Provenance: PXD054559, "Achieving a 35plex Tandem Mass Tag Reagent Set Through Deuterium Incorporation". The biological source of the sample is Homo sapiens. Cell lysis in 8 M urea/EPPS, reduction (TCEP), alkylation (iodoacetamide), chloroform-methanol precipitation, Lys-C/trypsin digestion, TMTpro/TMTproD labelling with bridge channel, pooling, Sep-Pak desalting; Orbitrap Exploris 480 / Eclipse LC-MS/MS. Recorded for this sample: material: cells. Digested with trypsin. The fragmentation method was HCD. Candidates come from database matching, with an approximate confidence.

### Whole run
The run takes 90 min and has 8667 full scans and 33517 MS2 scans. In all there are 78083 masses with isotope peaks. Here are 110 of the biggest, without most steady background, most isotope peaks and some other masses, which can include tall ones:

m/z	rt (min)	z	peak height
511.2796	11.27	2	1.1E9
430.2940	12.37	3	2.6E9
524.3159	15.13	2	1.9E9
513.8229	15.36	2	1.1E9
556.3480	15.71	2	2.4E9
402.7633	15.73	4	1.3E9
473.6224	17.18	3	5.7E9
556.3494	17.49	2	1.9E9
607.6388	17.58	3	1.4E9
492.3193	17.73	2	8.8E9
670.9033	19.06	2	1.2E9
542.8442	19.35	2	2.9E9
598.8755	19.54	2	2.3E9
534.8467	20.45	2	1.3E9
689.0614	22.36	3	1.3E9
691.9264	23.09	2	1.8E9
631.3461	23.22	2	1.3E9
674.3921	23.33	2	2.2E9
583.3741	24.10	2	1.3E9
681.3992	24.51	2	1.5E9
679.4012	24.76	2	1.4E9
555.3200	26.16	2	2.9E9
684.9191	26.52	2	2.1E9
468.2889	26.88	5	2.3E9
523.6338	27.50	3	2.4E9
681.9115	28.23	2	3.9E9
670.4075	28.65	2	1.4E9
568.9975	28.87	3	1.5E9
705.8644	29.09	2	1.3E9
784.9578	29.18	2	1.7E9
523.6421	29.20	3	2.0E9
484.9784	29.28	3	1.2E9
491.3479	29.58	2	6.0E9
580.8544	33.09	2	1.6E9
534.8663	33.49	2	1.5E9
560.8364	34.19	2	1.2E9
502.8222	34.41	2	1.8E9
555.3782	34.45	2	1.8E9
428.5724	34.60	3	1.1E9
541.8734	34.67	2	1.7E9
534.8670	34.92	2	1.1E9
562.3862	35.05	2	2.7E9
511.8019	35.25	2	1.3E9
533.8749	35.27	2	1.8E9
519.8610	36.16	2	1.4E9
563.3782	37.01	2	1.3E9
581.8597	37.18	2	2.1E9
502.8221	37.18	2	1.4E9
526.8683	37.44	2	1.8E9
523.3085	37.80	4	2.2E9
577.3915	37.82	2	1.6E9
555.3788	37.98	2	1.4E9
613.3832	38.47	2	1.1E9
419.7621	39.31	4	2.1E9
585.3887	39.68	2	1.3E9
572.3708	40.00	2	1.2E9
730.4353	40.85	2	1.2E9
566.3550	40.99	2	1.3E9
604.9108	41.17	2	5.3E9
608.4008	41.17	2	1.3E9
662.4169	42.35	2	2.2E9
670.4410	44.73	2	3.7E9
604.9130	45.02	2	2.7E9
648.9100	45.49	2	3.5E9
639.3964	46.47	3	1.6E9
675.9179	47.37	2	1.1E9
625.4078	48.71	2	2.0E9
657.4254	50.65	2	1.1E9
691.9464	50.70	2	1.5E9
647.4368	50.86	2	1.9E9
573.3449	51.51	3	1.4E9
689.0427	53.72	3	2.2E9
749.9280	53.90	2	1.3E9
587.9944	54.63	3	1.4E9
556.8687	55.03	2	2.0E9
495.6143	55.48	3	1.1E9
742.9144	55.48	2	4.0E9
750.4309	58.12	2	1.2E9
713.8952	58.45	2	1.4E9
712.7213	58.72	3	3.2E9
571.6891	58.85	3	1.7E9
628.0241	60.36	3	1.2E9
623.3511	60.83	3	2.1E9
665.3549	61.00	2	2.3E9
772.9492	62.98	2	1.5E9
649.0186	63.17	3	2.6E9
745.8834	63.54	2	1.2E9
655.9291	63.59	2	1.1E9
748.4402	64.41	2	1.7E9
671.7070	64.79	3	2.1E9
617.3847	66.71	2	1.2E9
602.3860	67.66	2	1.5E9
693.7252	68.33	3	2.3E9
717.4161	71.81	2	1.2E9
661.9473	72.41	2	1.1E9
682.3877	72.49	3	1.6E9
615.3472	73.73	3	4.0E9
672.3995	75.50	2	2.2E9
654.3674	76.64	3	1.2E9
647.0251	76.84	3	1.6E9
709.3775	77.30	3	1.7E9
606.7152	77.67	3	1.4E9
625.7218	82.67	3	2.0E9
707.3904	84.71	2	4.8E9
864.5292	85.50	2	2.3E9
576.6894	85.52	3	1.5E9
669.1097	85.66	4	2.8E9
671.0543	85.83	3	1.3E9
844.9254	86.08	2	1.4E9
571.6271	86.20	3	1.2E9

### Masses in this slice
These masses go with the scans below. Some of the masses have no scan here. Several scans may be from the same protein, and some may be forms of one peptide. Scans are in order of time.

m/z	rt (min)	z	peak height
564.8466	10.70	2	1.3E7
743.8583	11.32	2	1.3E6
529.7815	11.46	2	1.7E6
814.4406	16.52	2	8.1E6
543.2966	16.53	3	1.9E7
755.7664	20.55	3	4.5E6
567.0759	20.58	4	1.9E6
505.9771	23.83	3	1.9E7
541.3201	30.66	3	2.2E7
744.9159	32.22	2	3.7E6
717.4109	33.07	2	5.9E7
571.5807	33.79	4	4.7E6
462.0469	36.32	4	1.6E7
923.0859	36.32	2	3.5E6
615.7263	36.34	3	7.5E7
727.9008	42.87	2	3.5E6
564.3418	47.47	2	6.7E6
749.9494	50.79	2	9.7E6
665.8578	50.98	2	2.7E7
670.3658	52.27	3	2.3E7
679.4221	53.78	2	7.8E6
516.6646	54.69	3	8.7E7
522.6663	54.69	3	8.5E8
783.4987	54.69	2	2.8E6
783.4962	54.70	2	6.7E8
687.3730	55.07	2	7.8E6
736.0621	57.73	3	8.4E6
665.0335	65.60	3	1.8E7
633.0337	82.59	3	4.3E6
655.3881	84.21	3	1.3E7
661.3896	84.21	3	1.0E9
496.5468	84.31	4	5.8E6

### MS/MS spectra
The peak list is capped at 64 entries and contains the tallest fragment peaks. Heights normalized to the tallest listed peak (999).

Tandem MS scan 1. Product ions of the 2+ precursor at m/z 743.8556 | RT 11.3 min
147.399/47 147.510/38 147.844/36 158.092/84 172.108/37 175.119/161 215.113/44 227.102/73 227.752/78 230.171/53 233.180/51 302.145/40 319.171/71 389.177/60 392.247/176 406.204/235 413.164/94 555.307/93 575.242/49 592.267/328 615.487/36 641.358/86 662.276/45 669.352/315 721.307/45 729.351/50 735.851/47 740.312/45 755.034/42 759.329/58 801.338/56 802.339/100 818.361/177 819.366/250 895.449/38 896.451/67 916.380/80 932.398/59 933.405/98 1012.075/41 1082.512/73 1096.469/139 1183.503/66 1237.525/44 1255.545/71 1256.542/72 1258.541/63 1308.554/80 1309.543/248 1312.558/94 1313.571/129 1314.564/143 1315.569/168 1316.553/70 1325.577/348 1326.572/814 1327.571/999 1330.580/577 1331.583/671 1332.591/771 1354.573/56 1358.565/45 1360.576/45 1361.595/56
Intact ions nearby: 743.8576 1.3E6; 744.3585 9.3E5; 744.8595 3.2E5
Candidate peptides:
1) [TMTpro]-SYNPEGESSGR	90%
Matched peaks:
* 592.267 = y6+
* 669.352 = b3+
* 406.204 = y4+
* 818.361 = y8+
* 392.247 = b1+
* 175.119 = y1+
* 413.164 = int PEGE
* 555.307 = b2+
* 641.358 = a3+
* 158.092 = y1-NH3+
* 319.171 = y3+
* 389.177 = y4-NH3+
* 932.398 = y9+
* 801.338 = y8-NH3+
* 575.242 = y6-NH3+
* 721.307 = y7+
* 215.113 = y2-NH3+
* 302.145 = y3-NH3+
* 895.449 = b5+

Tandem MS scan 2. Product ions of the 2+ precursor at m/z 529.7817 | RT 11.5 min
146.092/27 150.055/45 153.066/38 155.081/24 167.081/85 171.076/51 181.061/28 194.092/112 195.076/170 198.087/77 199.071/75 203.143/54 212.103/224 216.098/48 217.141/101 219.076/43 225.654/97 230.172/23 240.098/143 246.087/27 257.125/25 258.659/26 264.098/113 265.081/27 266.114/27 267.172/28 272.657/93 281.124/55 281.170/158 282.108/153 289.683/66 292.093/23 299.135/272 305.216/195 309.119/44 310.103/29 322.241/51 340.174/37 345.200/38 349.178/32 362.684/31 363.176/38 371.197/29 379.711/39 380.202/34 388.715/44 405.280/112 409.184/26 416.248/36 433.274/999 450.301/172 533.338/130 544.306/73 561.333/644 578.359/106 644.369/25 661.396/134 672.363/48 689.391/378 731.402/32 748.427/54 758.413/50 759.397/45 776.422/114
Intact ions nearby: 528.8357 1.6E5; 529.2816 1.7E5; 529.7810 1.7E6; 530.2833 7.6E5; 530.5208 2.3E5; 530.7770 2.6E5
Candidate peptides: none found

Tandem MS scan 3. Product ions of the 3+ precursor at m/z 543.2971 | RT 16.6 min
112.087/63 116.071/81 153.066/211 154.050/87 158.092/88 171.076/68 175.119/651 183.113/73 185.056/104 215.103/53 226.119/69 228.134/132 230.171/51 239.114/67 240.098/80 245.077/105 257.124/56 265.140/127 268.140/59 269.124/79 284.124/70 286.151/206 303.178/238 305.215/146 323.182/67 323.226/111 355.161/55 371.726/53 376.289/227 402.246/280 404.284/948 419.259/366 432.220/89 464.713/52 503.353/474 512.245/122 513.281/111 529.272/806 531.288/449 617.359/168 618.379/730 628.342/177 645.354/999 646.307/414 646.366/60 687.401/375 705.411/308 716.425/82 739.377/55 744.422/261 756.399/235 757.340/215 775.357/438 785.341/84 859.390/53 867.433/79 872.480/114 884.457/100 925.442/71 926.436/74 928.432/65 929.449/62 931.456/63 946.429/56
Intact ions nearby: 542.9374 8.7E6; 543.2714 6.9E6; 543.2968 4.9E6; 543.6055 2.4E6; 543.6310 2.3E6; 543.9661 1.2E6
Candidate peptides:
1) [TMTpro]-GGPEVQQVPAGER	99%
Matched peaks:
* 645.354 = b4+
* 529.272 = y5+
* 175.119 = y1+
* 419.259 = b2+
* 744.422 = b5+
* 756.399 = y7+
* 286.151 = y2-H2O+
* 628.342 = y6+
* 617.359 = a4+
* 305.215 = whole tag
* 265.140 = y5++
* 512.245 = y5-NH3+
* 872.480 = b6+
* 884.457 = y8+
* 432.220 = y4+
* 158.092 = y1-NH3+
* 716.425 = a5+
* 867.433 = y8-NH3+
* 284.124 = int GPE
* 226.119 = int PAG
* 112.087 = imm. R-NH3
* 355.161 = int PAGE
* 739.377 = y7-NH3+

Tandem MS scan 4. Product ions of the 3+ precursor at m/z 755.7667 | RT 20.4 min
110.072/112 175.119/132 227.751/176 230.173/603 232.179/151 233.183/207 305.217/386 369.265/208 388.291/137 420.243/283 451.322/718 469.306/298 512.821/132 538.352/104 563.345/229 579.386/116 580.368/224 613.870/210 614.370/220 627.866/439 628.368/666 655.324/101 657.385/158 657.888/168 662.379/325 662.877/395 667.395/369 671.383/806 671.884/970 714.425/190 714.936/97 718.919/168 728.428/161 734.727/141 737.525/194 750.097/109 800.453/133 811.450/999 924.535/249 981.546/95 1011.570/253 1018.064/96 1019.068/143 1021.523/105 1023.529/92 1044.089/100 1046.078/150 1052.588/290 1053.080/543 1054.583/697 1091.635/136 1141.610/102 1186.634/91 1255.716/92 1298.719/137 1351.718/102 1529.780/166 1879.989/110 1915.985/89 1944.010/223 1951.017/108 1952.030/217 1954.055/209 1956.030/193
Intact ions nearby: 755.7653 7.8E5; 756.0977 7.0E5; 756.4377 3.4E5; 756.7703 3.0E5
Candidate peptides:
1) [TMTpro]-K[TMTpro]AESTESIGSSEK[TMTpro]	99%
Matched peaks:
* 811.450 = y5+
* 671.884 = b7++ iso1
* 671.383 = b7++
* 451.322 = y1+
* 628.368 = b6++ iso1
* 627.866 = b6++
* 662.877 = b7-NH3++
* 305.217 = whole tag
* 667.395 = y3+
* 662.379 = b7-H2O++
* 469.306 = b3++
* 1011.570 = y7+
* 924.535 = y6+
* 563.345 = b5++
* 580.368 = y2+
* 369.265 = b1++
* 737.525 = b1+
* 718.919 = b8-H2O++
* 512.821 = b4++
* 750.097 = parent-NH3+++

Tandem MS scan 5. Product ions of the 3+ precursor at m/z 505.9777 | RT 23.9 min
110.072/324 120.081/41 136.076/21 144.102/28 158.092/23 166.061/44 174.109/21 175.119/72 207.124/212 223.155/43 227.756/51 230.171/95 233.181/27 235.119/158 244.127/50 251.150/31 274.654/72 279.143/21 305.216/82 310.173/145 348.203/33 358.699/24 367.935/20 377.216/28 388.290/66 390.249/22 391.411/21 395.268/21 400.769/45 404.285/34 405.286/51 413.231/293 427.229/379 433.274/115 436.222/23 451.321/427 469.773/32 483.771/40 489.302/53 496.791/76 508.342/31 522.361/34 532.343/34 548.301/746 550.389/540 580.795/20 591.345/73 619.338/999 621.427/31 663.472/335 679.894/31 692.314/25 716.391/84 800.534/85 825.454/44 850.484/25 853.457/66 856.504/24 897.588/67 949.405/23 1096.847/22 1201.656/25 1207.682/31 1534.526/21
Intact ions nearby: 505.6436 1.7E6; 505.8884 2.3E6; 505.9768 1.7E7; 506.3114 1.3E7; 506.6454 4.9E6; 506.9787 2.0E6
Candidate peptides:
1) [TMTpro]-QDAPHLVK[TMTpro]	99%
Matched peaks:
* 619.338 = b3+
* 548.301 = b2+
* 550.389 = y2+
* 451.321 = y1+
* 427.229 = b5++
* 663.472 = y3+
* 110.072 = imm. H
* 207.124 = int PH-CO
* 235.119 = int PH
* 433.274 = b1+
* 800.534 = y4+
* 716.391 = b4+
* 305.216 = whole tag
* 591.345 = a3+
* 897.588 = y5+
* 853.457 = b5+
* 400.769 = y4++
* 825.454 = a5+
* 223.155 = int HL-CO
* 483.771 = b6++
* 348.203 = int PHL
* 251.150 = int HL

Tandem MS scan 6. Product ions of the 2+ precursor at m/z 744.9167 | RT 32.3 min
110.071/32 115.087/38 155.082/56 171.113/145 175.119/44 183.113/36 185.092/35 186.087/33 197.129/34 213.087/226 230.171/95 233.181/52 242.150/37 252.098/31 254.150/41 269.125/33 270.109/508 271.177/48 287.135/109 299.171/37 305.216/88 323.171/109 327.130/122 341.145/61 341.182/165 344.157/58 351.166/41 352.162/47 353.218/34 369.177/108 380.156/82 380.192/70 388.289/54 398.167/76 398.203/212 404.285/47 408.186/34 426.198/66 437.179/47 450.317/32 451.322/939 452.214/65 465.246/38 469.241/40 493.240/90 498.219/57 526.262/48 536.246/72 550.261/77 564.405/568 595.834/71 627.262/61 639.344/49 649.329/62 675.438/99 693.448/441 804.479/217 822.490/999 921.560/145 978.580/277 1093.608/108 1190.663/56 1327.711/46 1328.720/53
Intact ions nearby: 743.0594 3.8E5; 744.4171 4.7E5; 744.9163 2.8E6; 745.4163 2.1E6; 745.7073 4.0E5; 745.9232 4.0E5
Candidate peptides:
1) LGAGPDGVEEIK[TMTpro]	99%
Matched peaks:
* 822.490 = y4+
* 451.322 = y1+
* 564.405 = y2+
* 270.109 = int GPD
* 693.448 = y3+
* 978.580 = y6+
* 213.087 = int PD
* 804.479 = y4-H2O+
* 171.113 = b2+
* 921.560 = y5+
* 327.130 = int GPDG
* 369.177 = int PDGV
* 1093.608 = y7+
* 675.438 = y3-H2O+
* 493.240 = b6-H2O+
* 305.216 = whole tag
* 550.261 = b7-H2O+
* 595.834 = y8++
* 649.329 = b8-H2O+
* 341.145 = int AGPD
* 627.262 = int PDGVEE
* 498.219 = int PDGVE
* 155.082 = int GP
* 1190.663 = y8+
* 271.177 = a4+
* 242.150 = b3+
* 299.171 = b4+
* 185.092 = int PD-CO
* 186.087 = int GAG

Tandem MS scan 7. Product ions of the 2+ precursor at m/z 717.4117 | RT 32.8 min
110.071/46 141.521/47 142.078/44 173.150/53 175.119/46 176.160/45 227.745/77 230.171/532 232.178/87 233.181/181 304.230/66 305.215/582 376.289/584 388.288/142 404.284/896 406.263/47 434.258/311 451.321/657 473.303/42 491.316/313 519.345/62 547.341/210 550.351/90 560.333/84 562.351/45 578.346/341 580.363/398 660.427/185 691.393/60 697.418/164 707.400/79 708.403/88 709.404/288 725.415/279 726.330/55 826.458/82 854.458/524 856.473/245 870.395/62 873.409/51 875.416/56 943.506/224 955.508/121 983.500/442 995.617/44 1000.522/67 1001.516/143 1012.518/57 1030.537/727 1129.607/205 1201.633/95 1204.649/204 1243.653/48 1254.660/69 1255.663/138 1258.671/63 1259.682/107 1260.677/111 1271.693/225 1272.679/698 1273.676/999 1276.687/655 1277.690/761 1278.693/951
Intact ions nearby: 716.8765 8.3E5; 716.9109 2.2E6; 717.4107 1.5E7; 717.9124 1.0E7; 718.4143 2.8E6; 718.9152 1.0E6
Candidate peptides:
1) [TMTpro]-VSSFEEK[TMTpro]	99%
Matched peaks:
* 404.284 = b1+
* 1030.537 = y6+
* 451.321 = y1+
* 376.289 = a1+
* 305.215 = whole tag
* 854.458 = b5+
* 983.500 = b6+
* 580.363 = y2+
* 578.346 = b3+
* 491.316 = b2+
* 709.404 = y3+
* 725.415 = b4+
* 856.473 = y4+
* 943.506 = y5+
* 697.418 = a4+
* 955.508 = a6+
* 550.351 = a3+
* 708.403 = parent-H2O++
* 560.333 = b3-H2O+
* 826.458 = a5+
* 707.400 = b4-H2O+
* 691.393 = y3-H2O+
* 1012.518 = y6-H2O+
* 562.351 = y2-H2O+
* 473.303 = b2-H2O+

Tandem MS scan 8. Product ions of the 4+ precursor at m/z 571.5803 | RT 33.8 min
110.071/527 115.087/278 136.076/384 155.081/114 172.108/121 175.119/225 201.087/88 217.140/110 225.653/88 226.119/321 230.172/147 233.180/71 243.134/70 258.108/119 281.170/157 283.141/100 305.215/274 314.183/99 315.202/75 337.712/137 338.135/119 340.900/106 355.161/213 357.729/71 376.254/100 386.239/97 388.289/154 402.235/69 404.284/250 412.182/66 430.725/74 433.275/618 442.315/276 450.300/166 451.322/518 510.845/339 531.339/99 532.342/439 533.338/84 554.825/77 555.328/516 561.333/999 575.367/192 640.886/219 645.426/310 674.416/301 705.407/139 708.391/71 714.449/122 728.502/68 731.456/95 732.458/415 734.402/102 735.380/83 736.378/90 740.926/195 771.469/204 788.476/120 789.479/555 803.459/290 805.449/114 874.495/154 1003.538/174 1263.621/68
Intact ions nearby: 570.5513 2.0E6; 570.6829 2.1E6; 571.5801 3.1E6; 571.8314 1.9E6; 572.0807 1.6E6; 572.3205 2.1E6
Candidate peptides:
1) [TMTpro]-QQLEAEMEHK[TMTpro]K[TMTpro]	99%
Matched peaks:
* 561.333 = b2+
* 433.275 = b1+
* 110.071 = imm. H
* 451.322 = y1+
* 510.845 = y3++
* 674.416 = b3+
* 803.459 = b4+
* 442.315 = y2++
* 305.215 = whole tag
* 640.886 = y5++
* 740.926 = y7++
* 575.367 = y4++
* 1003.538 = b6+
* 874.495 = b5+
* 705.407 = y6++
* 805.449 = y8++
* 340.900 = y3+++
* 201.087 = int EA
* 533.338 = a2+
* 243.134 = int LE
* 1263.621 = b8+

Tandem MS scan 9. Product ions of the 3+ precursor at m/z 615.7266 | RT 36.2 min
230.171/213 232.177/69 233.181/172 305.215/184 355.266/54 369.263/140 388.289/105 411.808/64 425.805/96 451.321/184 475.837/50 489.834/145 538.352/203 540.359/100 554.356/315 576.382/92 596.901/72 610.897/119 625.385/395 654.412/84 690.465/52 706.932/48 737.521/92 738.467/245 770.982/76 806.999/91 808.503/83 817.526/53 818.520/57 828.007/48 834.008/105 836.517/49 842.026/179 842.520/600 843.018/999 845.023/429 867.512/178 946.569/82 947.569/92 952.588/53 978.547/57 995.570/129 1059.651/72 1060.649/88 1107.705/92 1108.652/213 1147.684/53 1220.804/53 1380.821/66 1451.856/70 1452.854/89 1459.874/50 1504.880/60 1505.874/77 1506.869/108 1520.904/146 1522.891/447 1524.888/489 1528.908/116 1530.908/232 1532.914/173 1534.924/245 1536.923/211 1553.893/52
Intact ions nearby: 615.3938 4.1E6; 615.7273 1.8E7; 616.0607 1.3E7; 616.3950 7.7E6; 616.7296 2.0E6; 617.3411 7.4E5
Candidate peptides:
1) [TMTpro]-K[TMTpro]LQELSSK[TMTpro]	99%
Matched peaks:
* 625.385 = y3+
* 554.356 = b4++
* 738.467 = y4+
* 1108.652 = y7+
* 538.352 = y2+
* 305.215 = whole tag
* 451.321 = y1+
* 867.512 = y5+
* 489.834 = b3++
* 369.263 = b1++
* 995.570 = y6+
* 610.897 = b5++
* 425.805 = b2++
* 1107.705 = b4+
* 737.521 = b1+
* 654.412 = b6++
* 978.547 = y6-NH3+

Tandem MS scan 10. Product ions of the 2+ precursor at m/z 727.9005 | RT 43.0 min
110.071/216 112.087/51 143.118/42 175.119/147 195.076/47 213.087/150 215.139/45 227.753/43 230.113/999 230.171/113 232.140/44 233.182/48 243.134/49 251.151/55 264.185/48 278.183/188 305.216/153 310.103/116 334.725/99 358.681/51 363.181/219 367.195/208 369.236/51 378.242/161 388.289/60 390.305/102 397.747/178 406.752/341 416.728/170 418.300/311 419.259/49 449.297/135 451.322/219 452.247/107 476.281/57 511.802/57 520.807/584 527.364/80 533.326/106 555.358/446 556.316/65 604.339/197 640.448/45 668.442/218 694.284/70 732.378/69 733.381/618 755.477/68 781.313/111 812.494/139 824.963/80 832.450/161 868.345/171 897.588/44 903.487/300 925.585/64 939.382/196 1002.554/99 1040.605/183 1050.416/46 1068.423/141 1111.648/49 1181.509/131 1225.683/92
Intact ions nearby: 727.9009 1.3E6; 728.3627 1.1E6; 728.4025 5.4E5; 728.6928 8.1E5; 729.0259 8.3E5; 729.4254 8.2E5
Candidate peptides:
1) [TMTpro]-LHLSGIDANPN	99%
Matched peaks:
* 230.113 = y2+
* 520.807 = b7++
* 555.358 = b2+
* 406.752 = b5++
* 418.300 = b1+
* 668.442 = b3+
* 110.071 = imm. H
* 604.339 = b9-H2O++
* 1040.605 = b7+
* 397.747 = b5-H2O++
* 305.216 = whole tag
* 213.087 = y2-NH3+
* 812.494 = b5+
* 390.305 = a1+
* 1225.683 = b9+
* 527.364 = a2+
* 755.477 = b4+
* 925.585 = b6+
* 511.802 = b7-H2O++
* 251.151 = int HL
* 1111.648 = b8+
* 640.448 = a3+
* 897.588 = a6+

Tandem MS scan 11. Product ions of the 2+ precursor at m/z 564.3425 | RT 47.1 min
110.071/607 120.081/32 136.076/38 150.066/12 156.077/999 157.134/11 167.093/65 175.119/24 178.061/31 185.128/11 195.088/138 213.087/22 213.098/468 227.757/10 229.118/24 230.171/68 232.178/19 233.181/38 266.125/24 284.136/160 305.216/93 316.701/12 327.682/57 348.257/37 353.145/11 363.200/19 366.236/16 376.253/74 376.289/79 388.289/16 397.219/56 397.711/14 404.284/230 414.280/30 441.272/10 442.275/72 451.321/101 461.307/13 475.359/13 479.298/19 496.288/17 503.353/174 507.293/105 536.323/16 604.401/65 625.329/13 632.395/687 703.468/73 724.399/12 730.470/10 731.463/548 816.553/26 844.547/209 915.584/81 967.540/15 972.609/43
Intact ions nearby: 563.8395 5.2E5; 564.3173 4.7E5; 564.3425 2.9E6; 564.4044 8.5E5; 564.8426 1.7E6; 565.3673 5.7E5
Candidate peptides:
1) [TMTpro]-VVEVLAGH	99%
Matched peaks:
* 156.077 = y1+
* 632.395 = b3+
* 110.071 = imm. H
* 731.463 = b4+
* 213.098 = y2+
* 404.284 = b1+
* 844.547 = b5+
* 503.353 = b2+
* 284.136 = y3+
* 195.088 = y2-H2O+
* 305.216 = whole tag
* 915.584 = b6+
* 376.289 = a1+
* 703.468 = a4+
* 604.401 = a3+
* 397.219 = y4+
* 972.609 = b7+
* 816.553 = a5+
* 229.118 = int VE
* 266.125 = y3-H2O+
* 496.288 = y5+
* 475.359 = a2+
* 625.329 = y6+
* 724.399 = y7+
* 185.128 = int LA
* 157.134 = int LA-CO
* 441.272 = int VEVL

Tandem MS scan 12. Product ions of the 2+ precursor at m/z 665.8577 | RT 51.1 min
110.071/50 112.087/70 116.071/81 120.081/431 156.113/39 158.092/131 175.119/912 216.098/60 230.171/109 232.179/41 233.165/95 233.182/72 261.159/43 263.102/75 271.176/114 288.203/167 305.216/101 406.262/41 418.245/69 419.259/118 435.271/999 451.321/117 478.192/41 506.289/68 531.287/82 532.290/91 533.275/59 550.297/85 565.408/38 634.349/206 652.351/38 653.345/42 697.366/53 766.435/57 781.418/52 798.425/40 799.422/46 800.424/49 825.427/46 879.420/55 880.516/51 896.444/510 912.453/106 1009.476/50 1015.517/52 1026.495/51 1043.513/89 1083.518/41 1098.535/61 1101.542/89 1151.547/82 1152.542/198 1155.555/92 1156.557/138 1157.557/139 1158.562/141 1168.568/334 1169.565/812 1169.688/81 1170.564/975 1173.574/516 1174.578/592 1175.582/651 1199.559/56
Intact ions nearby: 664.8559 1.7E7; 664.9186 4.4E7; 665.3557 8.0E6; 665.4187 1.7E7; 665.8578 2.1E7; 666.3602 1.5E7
Candidate peptides:
1) [TMTpro]-NSQFDFLR	99%
Matched peaks:
* 435.271 = y3+
* 175.119 = y1+
* 896.444 = b5+
* 120.081 = imm. F
* 634.349 = b3+
* 288.203 = y2+
* 158.092 = y1-NH3+
* 419.259 = b1+
* 271.176 = y2-NH3+
* 912.453 = y7+
* 305.216 = whole tag
* 233.165 = int FL-CO
* 532.290 = y4-H2O+
* 1043.513 = b6+
* 550.297 = y4+
* 263.102 = int FD
* 112.087 = imm. R-NH3
* 418.245 = y3-NH3+
* 506.289 = b2+
* 216.098 = int SQ
* 533.275 = y4-NH3+
* 879.420 = b5-NH3+
* 697.366 = y5+
* 1015.517 = a6+
* 781.418 = b4+
* 1026.495 = b6-NH3+
* 825.427 = y6+
* 261.159 = int FL
* 478.192 = int SQFD

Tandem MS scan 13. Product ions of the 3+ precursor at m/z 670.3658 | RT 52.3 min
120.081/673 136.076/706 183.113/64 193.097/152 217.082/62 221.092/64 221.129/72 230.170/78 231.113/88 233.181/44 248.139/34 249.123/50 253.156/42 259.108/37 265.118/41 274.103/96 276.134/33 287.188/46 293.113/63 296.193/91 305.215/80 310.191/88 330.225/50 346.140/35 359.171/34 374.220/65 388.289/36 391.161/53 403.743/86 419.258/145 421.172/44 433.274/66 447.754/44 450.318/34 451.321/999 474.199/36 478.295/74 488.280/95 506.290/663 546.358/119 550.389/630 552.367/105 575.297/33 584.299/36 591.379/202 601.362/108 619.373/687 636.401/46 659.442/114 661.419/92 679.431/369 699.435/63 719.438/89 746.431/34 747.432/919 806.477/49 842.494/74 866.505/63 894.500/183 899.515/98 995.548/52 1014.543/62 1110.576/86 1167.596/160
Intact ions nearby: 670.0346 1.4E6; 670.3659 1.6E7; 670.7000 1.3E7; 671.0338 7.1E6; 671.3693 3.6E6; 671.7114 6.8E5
Candidate peptides:
1) [TMTpro]-NSIQFTDGYEVK[TMTpro]	99%
Matched peaks:
* 451.321 = y1+
* 747.432 = b4+
* 136.076 = imm. Y
* 619.373 = b3+
* 120.081 = imm. F
* 506.290 = b2+
* 550.389 = y2+
* 679.431 = y3+
* 591.379 = a3+
* 894.500 = b5+
* 1167.596 = b8+
* 193.097 = int GY-CO
* 419.258 = b1+
* 601.362 = b3-H2O+
* 899.515 = y5+
* 274.103 = int TDG
* 488.280 = b2-H2O+
* 661.419 = y3-H2O+
* 719.438 = a4+
* 231.113 = int FT-H2O
* 1110.576 = b7+
* 305.215 = whole tag
* 842.494 = y4+
* 478.295 = a2+
* 221.129 = int FT-CO
* 221.092 = int GY
* 866.505 = a5+
* 293.113 = int YE
* 217.082 = int TD
* 1014.543 = y6+
* 995.548 = b6+
* 249.123 = int FT
* 421.172 = int FTDG
* 265.118 = int YE-CO
* 248.139 = int QF-CO
* 276.134 = int QF

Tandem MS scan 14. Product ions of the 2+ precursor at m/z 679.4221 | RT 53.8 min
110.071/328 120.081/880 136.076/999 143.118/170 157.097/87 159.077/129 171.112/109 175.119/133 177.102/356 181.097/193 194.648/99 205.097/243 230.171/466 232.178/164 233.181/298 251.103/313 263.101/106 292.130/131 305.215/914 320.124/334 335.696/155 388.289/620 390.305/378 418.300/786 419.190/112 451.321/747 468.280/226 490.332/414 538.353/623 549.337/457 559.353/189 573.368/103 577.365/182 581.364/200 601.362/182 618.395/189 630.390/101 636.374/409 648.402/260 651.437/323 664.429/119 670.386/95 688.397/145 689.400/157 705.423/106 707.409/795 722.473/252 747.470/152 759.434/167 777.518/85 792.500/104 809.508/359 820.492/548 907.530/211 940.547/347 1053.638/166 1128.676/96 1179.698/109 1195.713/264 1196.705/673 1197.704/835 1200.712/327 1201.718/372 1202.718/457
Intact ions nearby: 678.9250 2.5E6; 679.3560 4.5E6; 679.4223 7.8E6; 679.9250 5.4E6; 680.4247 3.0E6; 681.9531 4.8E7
Candidate peptides:
1) [TMTpro]-LMSAISK[TMTpro]	99%
Matched peaks:
* 305.215 = whole tag
* 707.409 = b4+
* 418.300 = b1+
* 451.321 = y1+
* 538.353 = y2+
* 820.492 = b5+
* 549.337 = b2+
* 636.374 = b3+
* 390.305 = a1+
* 809.508 = y5+
* 940.547 = y6+
* 651.437 = y3+
* 722.473 = y4+
* 907.530 = b6+
* 689.400 = b4-H2O+
* 792.500 = a5+

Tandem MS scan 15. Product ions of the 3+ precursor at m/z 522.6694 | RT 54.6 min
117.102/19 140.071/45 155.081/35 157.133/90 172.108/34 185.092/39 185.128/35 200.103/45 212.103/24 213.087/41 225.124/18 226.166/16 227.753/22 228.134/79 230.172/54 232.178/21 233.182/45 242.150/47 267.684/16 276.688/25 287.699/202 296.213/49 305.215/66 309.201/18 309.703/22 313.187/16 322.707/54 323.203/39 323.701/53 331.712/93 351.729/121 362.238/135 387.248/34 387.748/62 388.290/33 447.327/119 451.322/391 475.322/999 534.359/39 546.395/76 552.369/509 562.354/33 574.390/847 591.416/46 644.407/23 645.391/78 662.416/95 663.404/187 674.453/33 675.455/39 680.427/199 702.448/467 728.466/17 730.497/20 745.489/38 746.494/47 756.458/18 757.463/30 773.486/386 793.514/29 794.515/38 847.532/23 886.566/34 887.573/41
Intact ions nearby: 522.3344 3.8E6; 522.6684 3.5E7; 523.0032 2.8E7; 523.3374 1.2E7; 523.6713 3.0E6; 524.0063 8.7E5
Candidate peptides:
1) [TMTpro]-GLVQALQTK[TMTpro]	99%
Matched peaks:
* 475.322 = b2+
* 574.390 = b3+
* 552.369 = y2+
* 702.448 = b4+
* 451.322 = y1+
* 773.486 = b5+
* 680.427 = y3+
* 663.404 = y3-NH3+
* 362.238 = b1+
* 447.327 = a2+
* 662.416 = y3-H2O+
* 331.712 = y3-H2O++
* 157.133 = int AL-CO
* 228.134 = int VQ
* 546.395 = a3+
* 305.215 = whole tag
* 242.150 = int LQ
* 200.103 = int QA
* 534.359 = y2-H2O+
* 745.489 = a5+
* 185.128 = int AL
* 172.108 = int QA-CO
* 886.566 = b6+
* 674.453 = a4+
* 793.514 = y4+
* 276.688 = y2++
* 756.458 = b5-NH3+
* 226.166 = y1++
* 313.187 = int QAL
* 267.684 = y2-H2O++

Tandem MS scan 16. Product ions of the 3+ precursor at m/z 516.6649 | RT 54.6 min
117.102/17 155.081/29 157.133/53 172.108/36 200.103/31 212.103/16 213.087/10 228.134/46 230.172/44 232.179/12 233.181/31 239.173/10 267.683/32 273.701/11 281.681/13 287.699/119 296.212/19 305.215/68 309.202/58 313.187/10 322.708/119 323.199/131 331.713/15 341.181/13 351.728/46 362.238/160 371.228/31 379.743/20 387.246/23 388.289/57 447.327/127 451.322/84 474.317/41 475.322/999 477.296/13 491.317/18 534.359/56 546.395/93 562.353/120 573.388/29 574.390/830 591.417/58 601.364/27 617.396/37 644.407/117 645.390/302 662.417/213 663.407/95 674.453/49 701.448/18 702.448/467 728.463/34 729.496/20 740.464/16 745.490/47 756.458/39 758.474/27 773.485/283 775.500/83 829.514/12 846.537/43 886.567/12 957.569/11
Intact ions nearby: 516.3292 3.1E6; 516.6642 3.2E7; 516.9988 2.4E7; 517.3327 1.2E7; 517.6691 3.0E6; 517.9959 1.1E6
Relative to scan 15, this peptide measures about 18.01 Da lighter. The peaks in common include that scan's b1+, b2+, b3+, b4+, b5+, b6+ and y1+. Moved by the same mass, divided by the ion's charge: that scan's y2+ to 534.359, y2++ to 267.683, y3+ to 662.417, y4+ to 775.500.
Candidate peptides:
1) [TMTpro]-GLVQALQT[Dehydrated]K[TMTpro]	90%
Matched peaks:
* 475.322 = b2+
* 574.390 = b3+
* 702.448 = b4+
* 645.390 = y3-NH3+
* 773.485 = b5+
* 662.417 = y3+
* 362.238 = b1+
* 323.199 = y3-NH3++
* 447.327 = a2+
* 322.708 = y3-H2O++
* 644.407 = y3-H2O+
* 546.395 = a3+
* 451.322 = y1+
* 775.500 = y4+
* 305.215 = whole tag
* 534.359 = y2+
* 674.453 = a4+
* 745.490 = a5+
* 228.134 = int VQ
* 846.537 = y5+
* 756.458 = b5-NH3+
* 172.108 = int QA-CO
* 267.683 = y2++
* 200.103 = int QA
* 758.474 = y4-NH3+
* 379.743 = y4-NH3++
* 212.103 = int QT[Dehydrated]
* 331.713 = y3++
* 829.514 = y5-NH3+
* 886.567 = b6+
* 957.569 = y6-NH3+
* 313.187 = int QAL

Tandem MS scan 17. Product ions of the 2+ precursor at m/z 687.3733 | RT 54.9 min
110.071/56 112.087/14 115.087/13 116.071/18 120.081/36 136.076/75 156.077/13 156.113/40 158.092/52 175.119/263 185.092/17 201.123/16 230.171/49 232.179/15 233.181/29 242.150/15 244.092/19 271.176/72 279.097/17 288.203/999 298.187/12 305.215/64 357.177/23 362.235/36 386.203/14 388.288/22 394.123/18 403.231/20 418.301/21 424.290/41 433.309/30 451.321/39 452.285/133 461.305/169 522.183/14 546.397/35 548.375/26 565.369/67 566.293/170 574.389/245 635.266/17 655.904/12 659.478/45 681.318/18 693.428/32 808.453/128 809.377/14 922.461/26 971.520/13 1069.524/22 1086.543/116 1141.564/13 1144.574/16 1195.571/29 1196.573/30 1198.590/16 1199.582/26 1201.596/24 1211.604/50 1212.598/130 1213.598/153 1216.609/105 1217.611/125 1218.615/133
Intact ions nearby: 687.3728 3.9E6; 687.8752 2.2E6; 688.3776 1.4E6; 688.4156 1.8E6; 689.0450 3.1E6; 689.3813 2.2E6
Candidate peptides:
1) [TMTpro]-FLQDYDIR	99%
Matched peaks:
* 288.203 = y2+
* 175.119 = y1+
* 566.293 = y4+
* 452.285 = b1+
* 808.453 = b4+
* 1086.543 = b6+
* 136.076 = imm. Y
* 271.176 = y2-NH3+
* 565.369 = b2+
* 305.215 = whole tag
* 158.092 = y1-NH3+
* 424.290 = a1+
* 120.081 = imm. F
* 693.428 = b3+
* 922.461 = y7+
* 357.177 = int LQD
* 1069.524 = b6-NH3+
* 403.231 = y3+
* 244.092 = int QD
* 394.123 = int DYD
* 681.318 = y5+
* 279.097 = int DY
* 242.150 = int LQ
* 522.183 = int QDYD
* 386.203 = y3-NH3+
* 809.377 = y6+
* 112.087 = imm. R-NH3
* 971.520 = b5+

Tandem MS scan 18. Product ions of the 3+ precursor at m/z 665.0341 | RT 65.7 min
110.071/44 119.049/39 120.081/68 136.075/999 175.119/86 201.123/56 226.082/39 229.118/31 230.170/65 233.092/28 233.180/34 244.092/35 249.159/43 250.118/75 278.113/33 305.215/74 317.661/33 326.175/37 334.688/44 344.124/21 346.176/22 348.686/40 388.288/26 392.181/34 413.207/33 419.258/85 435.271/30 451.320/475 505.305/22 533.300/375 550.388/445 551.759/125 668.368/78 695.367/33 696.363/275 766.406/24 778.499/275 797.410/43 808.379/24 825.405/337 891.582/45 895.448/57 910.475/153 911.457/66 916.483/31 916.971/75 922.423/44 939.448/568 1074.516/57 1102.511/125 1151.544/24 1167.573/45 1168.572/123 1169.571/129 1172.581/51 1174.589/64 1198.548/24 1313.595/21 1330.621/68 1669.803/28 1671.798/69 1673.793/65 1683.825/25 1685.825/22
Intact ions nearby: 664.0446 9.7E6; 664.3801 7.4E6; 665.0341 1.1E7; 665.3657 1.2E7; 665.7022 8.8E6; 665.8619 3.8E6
Candidate peptides:
1) [TMTpro]-NNYENYIDIVK[TMTpro]	99%
Matched peaks:
* 136.075 = imm. Y
* 939.448 = b5+
* 451.320 = y1+
* 550.388 = y2+
* 533.300 = b2+
* 825.405 = b4+
* 778.499 = y4+
* 696.363 = b3+
* 1102.511 = b6+
* 419.258 = b1+
* 668.368 = a3+
* 250.118 = int NY-CO
* 305.215 = whole tag
* 1330.621 = b8+
* 911.457 = a5+
* 1074.516 = a6+
* 201.123 = int ID-CO
* 891.582 = y5+
* 922.423 = b5-NH3+
* 797.410 = a4+
* 226.082 = int EN-H2O
* 244.092 = int EN
* 392.181 = int YID
* 278.113 = int NY
* 229.118 = int ID
* 808.379 = b4-NH3+
* 505.305 = a2+
* 1313.595 = b8-NH3+

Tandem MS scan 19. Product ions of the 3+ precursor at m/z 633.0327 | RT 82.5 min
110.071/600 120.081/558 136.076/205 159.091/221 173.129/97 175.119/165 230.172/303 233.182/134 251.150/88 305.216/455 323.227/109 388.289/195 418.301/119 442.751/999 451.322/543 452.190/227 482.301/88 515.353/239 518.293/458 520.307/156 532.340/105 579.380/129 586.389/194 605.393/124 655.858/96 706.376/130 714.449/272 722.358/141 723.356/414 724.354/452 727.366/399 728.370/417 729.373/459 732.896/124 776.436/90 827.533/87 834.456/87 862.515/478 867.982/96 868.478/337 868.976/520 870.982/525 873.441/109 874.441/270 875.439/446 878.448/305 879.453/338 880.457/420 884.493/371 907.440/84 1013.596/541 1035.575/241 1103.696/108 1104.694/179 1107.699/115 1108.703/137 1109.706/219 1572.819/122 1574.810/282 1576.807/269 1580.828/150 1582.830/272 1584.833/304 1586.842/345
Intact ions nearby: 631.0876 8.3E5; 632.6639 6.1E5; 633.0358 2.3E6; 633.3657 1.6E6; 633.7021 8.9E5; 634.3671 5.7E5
Candidate peptides:
1) [TMTpro]-PLAQLADPWQK[TMTpro] with a sodium ion in place of a proton (+21.982 Da) (unlocalised)	40%
Matched peaks:
* 451.322 = y1+
* 862.515 = y4+
* 305.216 = whole tag
* 714.449 = b4+
* 1035.575 = b7+
* 515.353 = b2+
* 159.091 = imm. W
* 586.389 = b3+
* 579.380 = y2+
* 827.533 = b5+

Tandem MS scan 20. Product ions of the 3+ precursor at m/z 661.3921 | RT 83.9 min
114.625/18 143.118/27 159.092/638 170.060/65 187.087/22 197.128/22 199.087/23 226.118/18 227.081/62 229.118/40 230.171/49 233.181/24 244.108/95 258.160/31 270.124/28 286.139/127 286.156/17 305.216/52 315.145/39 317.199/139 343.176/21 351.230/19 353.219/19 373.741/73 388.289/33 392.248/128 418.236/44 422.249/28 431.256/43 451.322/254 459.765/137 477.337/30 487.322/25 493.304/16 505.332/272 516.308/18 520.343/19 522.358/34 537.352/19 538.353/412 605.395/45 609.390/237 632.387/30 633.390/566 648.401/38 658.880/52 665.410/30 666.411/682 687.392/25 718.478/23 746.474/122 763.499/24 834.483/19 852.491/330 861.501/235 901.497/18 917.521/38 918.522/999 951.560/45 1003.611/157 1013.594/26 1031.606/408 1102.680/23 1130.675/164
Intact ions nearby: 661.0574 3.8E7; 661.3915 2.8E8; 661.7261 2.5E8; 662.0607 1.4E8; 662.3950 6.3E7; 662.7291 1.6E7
Candidate peptides:
1) [TMTpro]-SIQLDGLVWGASK[TMTpro]	99%
Matched peaks:
* 918.522 = b6+
* 666.411 = y4+
* 159.092 = imm. W
* 633.390 = b3+
* 538.353 = y2+
* 1031.606 = b7+
* 852.491 = y5+
* 505.332 = b2+
* 451.322 = y1+
* 609.390 = y3+
* 861.501 = b5+
* 1130.675 = b8+
* 1003.611 = a7+
* 392.248 = b1+
* 286.139 = int LDG
* 746.474 = b4+
* 244.108 = int WG
* 305.216 = whole tag
* 951.560 = y6+
* 605.395 = a3+
* 418.236 = y5-NH3++
* 229.118 = int LD
* 315.145 = int WGA
* 648.401 = y4-H2O+
* 258.160 = int VW-CO
* 477.337 = a2+
* 1013.594 = b7-H2O+
* 487.322 = b2-H2O+
* 1102.680 = a8+
* 718.478 = a4+
* 343.176 = int VWG
* 834.483 = y5-H2O+
* 520.343 = y2-H2O+
* 901.497 = b6-NH3+
* 286.156 = int VW

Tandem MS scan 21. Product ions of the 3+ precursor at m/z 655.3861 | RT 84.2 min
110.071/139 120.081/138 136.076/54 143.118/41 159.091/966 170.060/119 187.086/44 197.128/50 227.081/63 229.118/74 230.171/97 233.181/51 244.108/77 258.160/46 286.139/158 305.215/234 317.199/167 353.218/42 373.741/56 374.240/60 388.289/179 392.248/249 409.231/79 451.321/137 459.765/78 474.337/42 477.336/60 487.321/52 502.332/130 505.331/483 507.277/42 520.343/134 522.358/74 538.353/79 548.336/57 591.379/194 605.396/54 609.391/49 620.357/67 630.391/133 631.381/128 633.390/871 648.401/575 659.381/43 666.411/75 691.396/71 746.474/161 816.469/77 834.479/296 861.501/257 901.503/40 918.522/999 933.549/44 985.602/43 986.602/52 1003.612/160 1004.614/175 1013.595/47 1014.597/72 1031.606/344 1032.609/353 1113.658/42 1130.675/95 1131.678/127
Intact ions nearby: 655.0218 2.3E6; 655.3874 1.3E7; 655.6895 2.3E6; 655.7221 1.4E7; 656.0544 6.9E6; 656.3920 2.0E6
Candidate peptides: unassigned

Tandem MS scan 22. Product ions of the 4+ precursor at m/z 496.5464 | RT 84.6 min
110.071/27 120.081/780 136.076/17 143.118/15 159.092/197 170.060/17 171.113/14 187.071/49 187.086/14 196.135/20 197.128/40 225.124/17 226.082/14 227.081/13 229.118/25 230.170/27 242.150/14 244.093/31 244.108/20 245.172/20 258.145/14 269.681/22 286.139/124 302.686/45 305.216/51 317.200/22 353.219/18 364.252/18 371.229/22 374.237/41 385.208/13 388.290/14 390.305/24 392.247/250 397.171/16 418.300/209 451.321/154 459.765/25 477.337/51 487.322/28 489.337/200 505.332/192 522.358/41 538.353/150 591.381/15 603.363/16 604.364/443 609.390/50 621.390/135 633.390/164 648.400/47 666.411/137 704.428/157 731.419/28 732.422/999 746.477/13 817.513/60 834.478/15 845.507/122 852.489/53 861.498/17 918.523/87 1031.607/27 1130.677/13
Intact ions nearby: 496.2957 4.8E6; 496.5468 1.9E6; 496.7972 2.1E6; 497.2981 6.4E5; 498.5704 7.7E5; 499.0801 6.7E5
Candidate peptides:
1) [TMTpro]-SIQLDGLVWGASK[TMTpro] via the M+1 peak	99%
Matched peaks:
* 392.247 = b1+
* 159.092 = imm. W
* 505.332 = b2+
* 633.390 = b3+
* 451.321 = y1+
* 538.353 = y2+
* 666.411 = y4+
* 286.139 = int LDG
* 918.523 = b6+
* 852.489 = y5+
* 305.216 = whole tag
* 477.337 = a2+
* 609.390 = y3+
* 648.400 = y4-H2O+
* 487.322 = b2-H2O+
* 1031.607 = b7+
* 269.681 = y2++
* 364.252 = a1+
* 861.498 = b5+
* 591.381 = y3-H2O+
* 834.478 = y5-H2O+
* 385.208 = int DGLV
* 746.477 = b4+
* 1130.677 = b8+

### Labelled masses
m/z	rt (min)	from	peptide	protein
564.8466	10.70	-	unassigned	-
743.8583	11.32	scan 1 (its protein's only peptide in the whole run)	[TMTpro]-SYNPEGESSGR	POLR2M (rests on one peptide)
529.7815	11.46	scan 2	unassigned	-
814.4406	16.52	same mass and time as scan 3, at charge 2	[TMTpro]-GGPEVQQVPAGER	FASN
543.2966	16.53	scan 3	[TMTpro]-GGPEVQQVPAGER	FASN
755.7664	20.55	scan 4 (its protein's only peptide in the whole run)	[TMTpro]-K[TMTpro]AESTESIGSSEK[TMTpro]	UPF3B (rests on one peptide)
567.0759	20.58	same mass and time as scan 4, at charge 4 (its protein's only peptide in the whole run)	[TMTpro]-K[TMTpro]AESTESIGSSEK[TMTpro]	UPF3B (rests on one peptide)
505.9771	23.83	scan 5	[TMTpro]-QDAPHLVK[TMTpro]	RPS6KA3
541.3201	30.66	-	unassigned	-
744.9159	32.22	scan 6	LGAGPDGVEEIK[TMTpro]	RPS6KA3
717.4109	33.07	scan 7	[TMTpro]-VSSFEEK[TMTpro]	MDH2
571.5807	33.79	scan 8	[TMTpro]-QQLEAEMEHK[TMTpro]K[TMTpro]	CAMSAP2
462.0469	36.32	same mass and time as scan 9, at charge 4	[TMTpro]-K[TMTpro]LQELSSK[TMTpro]	FASN
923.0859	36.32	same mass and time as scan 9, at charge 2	[TMTpro]-K[TMTpro]LQELSSK[TMTpro]	FASN
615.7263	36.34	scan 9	[TMTpro]-K[TMTpro]LQELSSK[TMTpro]	FASN
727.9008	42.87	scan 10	[TMTpro]-LHLSGIDANPN	FASN
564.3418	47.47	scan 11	[TMTpro]-VVEVLAGH	FASN
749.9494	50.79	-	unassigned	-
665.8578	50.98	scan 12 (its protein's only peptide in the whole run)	[TMTpro]-NSQFDFLR	SFSWAP (rests on one peptide)
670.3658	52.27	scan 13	[TMTpro]-NSIQFTDGYEVK[TMTpro]	RPS6KA3
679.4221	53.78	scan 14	[TMTpro]-LMSAISK[TMTpro]	FASN
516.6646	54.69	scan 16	[TMTpro]-GLVQALQT[Dehydrated]K[TMTpro]	FASN
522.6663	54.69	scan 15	[TMTpro]-GLVQALQTK[TMTpro]	FASN
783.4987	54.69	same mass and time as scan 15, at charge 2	[TMTpro]-GLVQALQTK[TMTpro]	FASN
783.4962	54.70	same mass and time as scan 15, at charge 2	[TMTpro]-GLVQALQTK[TMTpro]	FASN
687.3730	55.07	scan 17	[TMTpro]-FLQDYDIR	CAMSAP2
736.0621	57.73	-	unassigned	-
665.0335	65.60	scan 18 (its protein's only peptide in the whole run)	[TMTpro]-NNYENYIDIVK[TMTpro]	NOL9 (rests on one peptide)
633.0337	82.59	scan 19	[TMTpro]-PLAQLADPWQK[TMTpro], carrying a sodium ion in place of a proton (+21.982 Da) at an undetermined site (only a guess)	RPS6KA3, if the peptide is right
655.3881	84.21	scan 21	unassigned	-
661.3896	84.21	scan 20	[TMTpro]-SIQLDGLVWGASK[TMTpro]	EEF1D
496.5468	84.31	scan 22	[TMTpro]-SIQLDGLVWGASK[TMTpro] via the M+1 peak	EEF1D

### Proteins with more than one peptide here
- Scans 3, 9, 10, 11, 14, 15 and 16: 6 peptides of Fatty acid synthase (FASN, P49327). These scans cover residues 478-490, 803-813, 1143-1151, 1242-1249, 1872-1878 and 2186-2193 of its 2511 residues.
- Scans 5, 6 and 13: 3 peptides of Ribosomal protein S6 kinase alpha-3 (RPS6KA3, P51812). These scans cover residues 311-322, 414-425 and 693-700 of its 740 residues. Scan 19 may belong here too.
- Scans 8 and 17: 2 peptides of Calmodulin-regulated spectrin-associated protein 2 (CAMSAP2, Q08AD1). These scans cover residues 657-664 and 1198-1208 of its 1489 residues.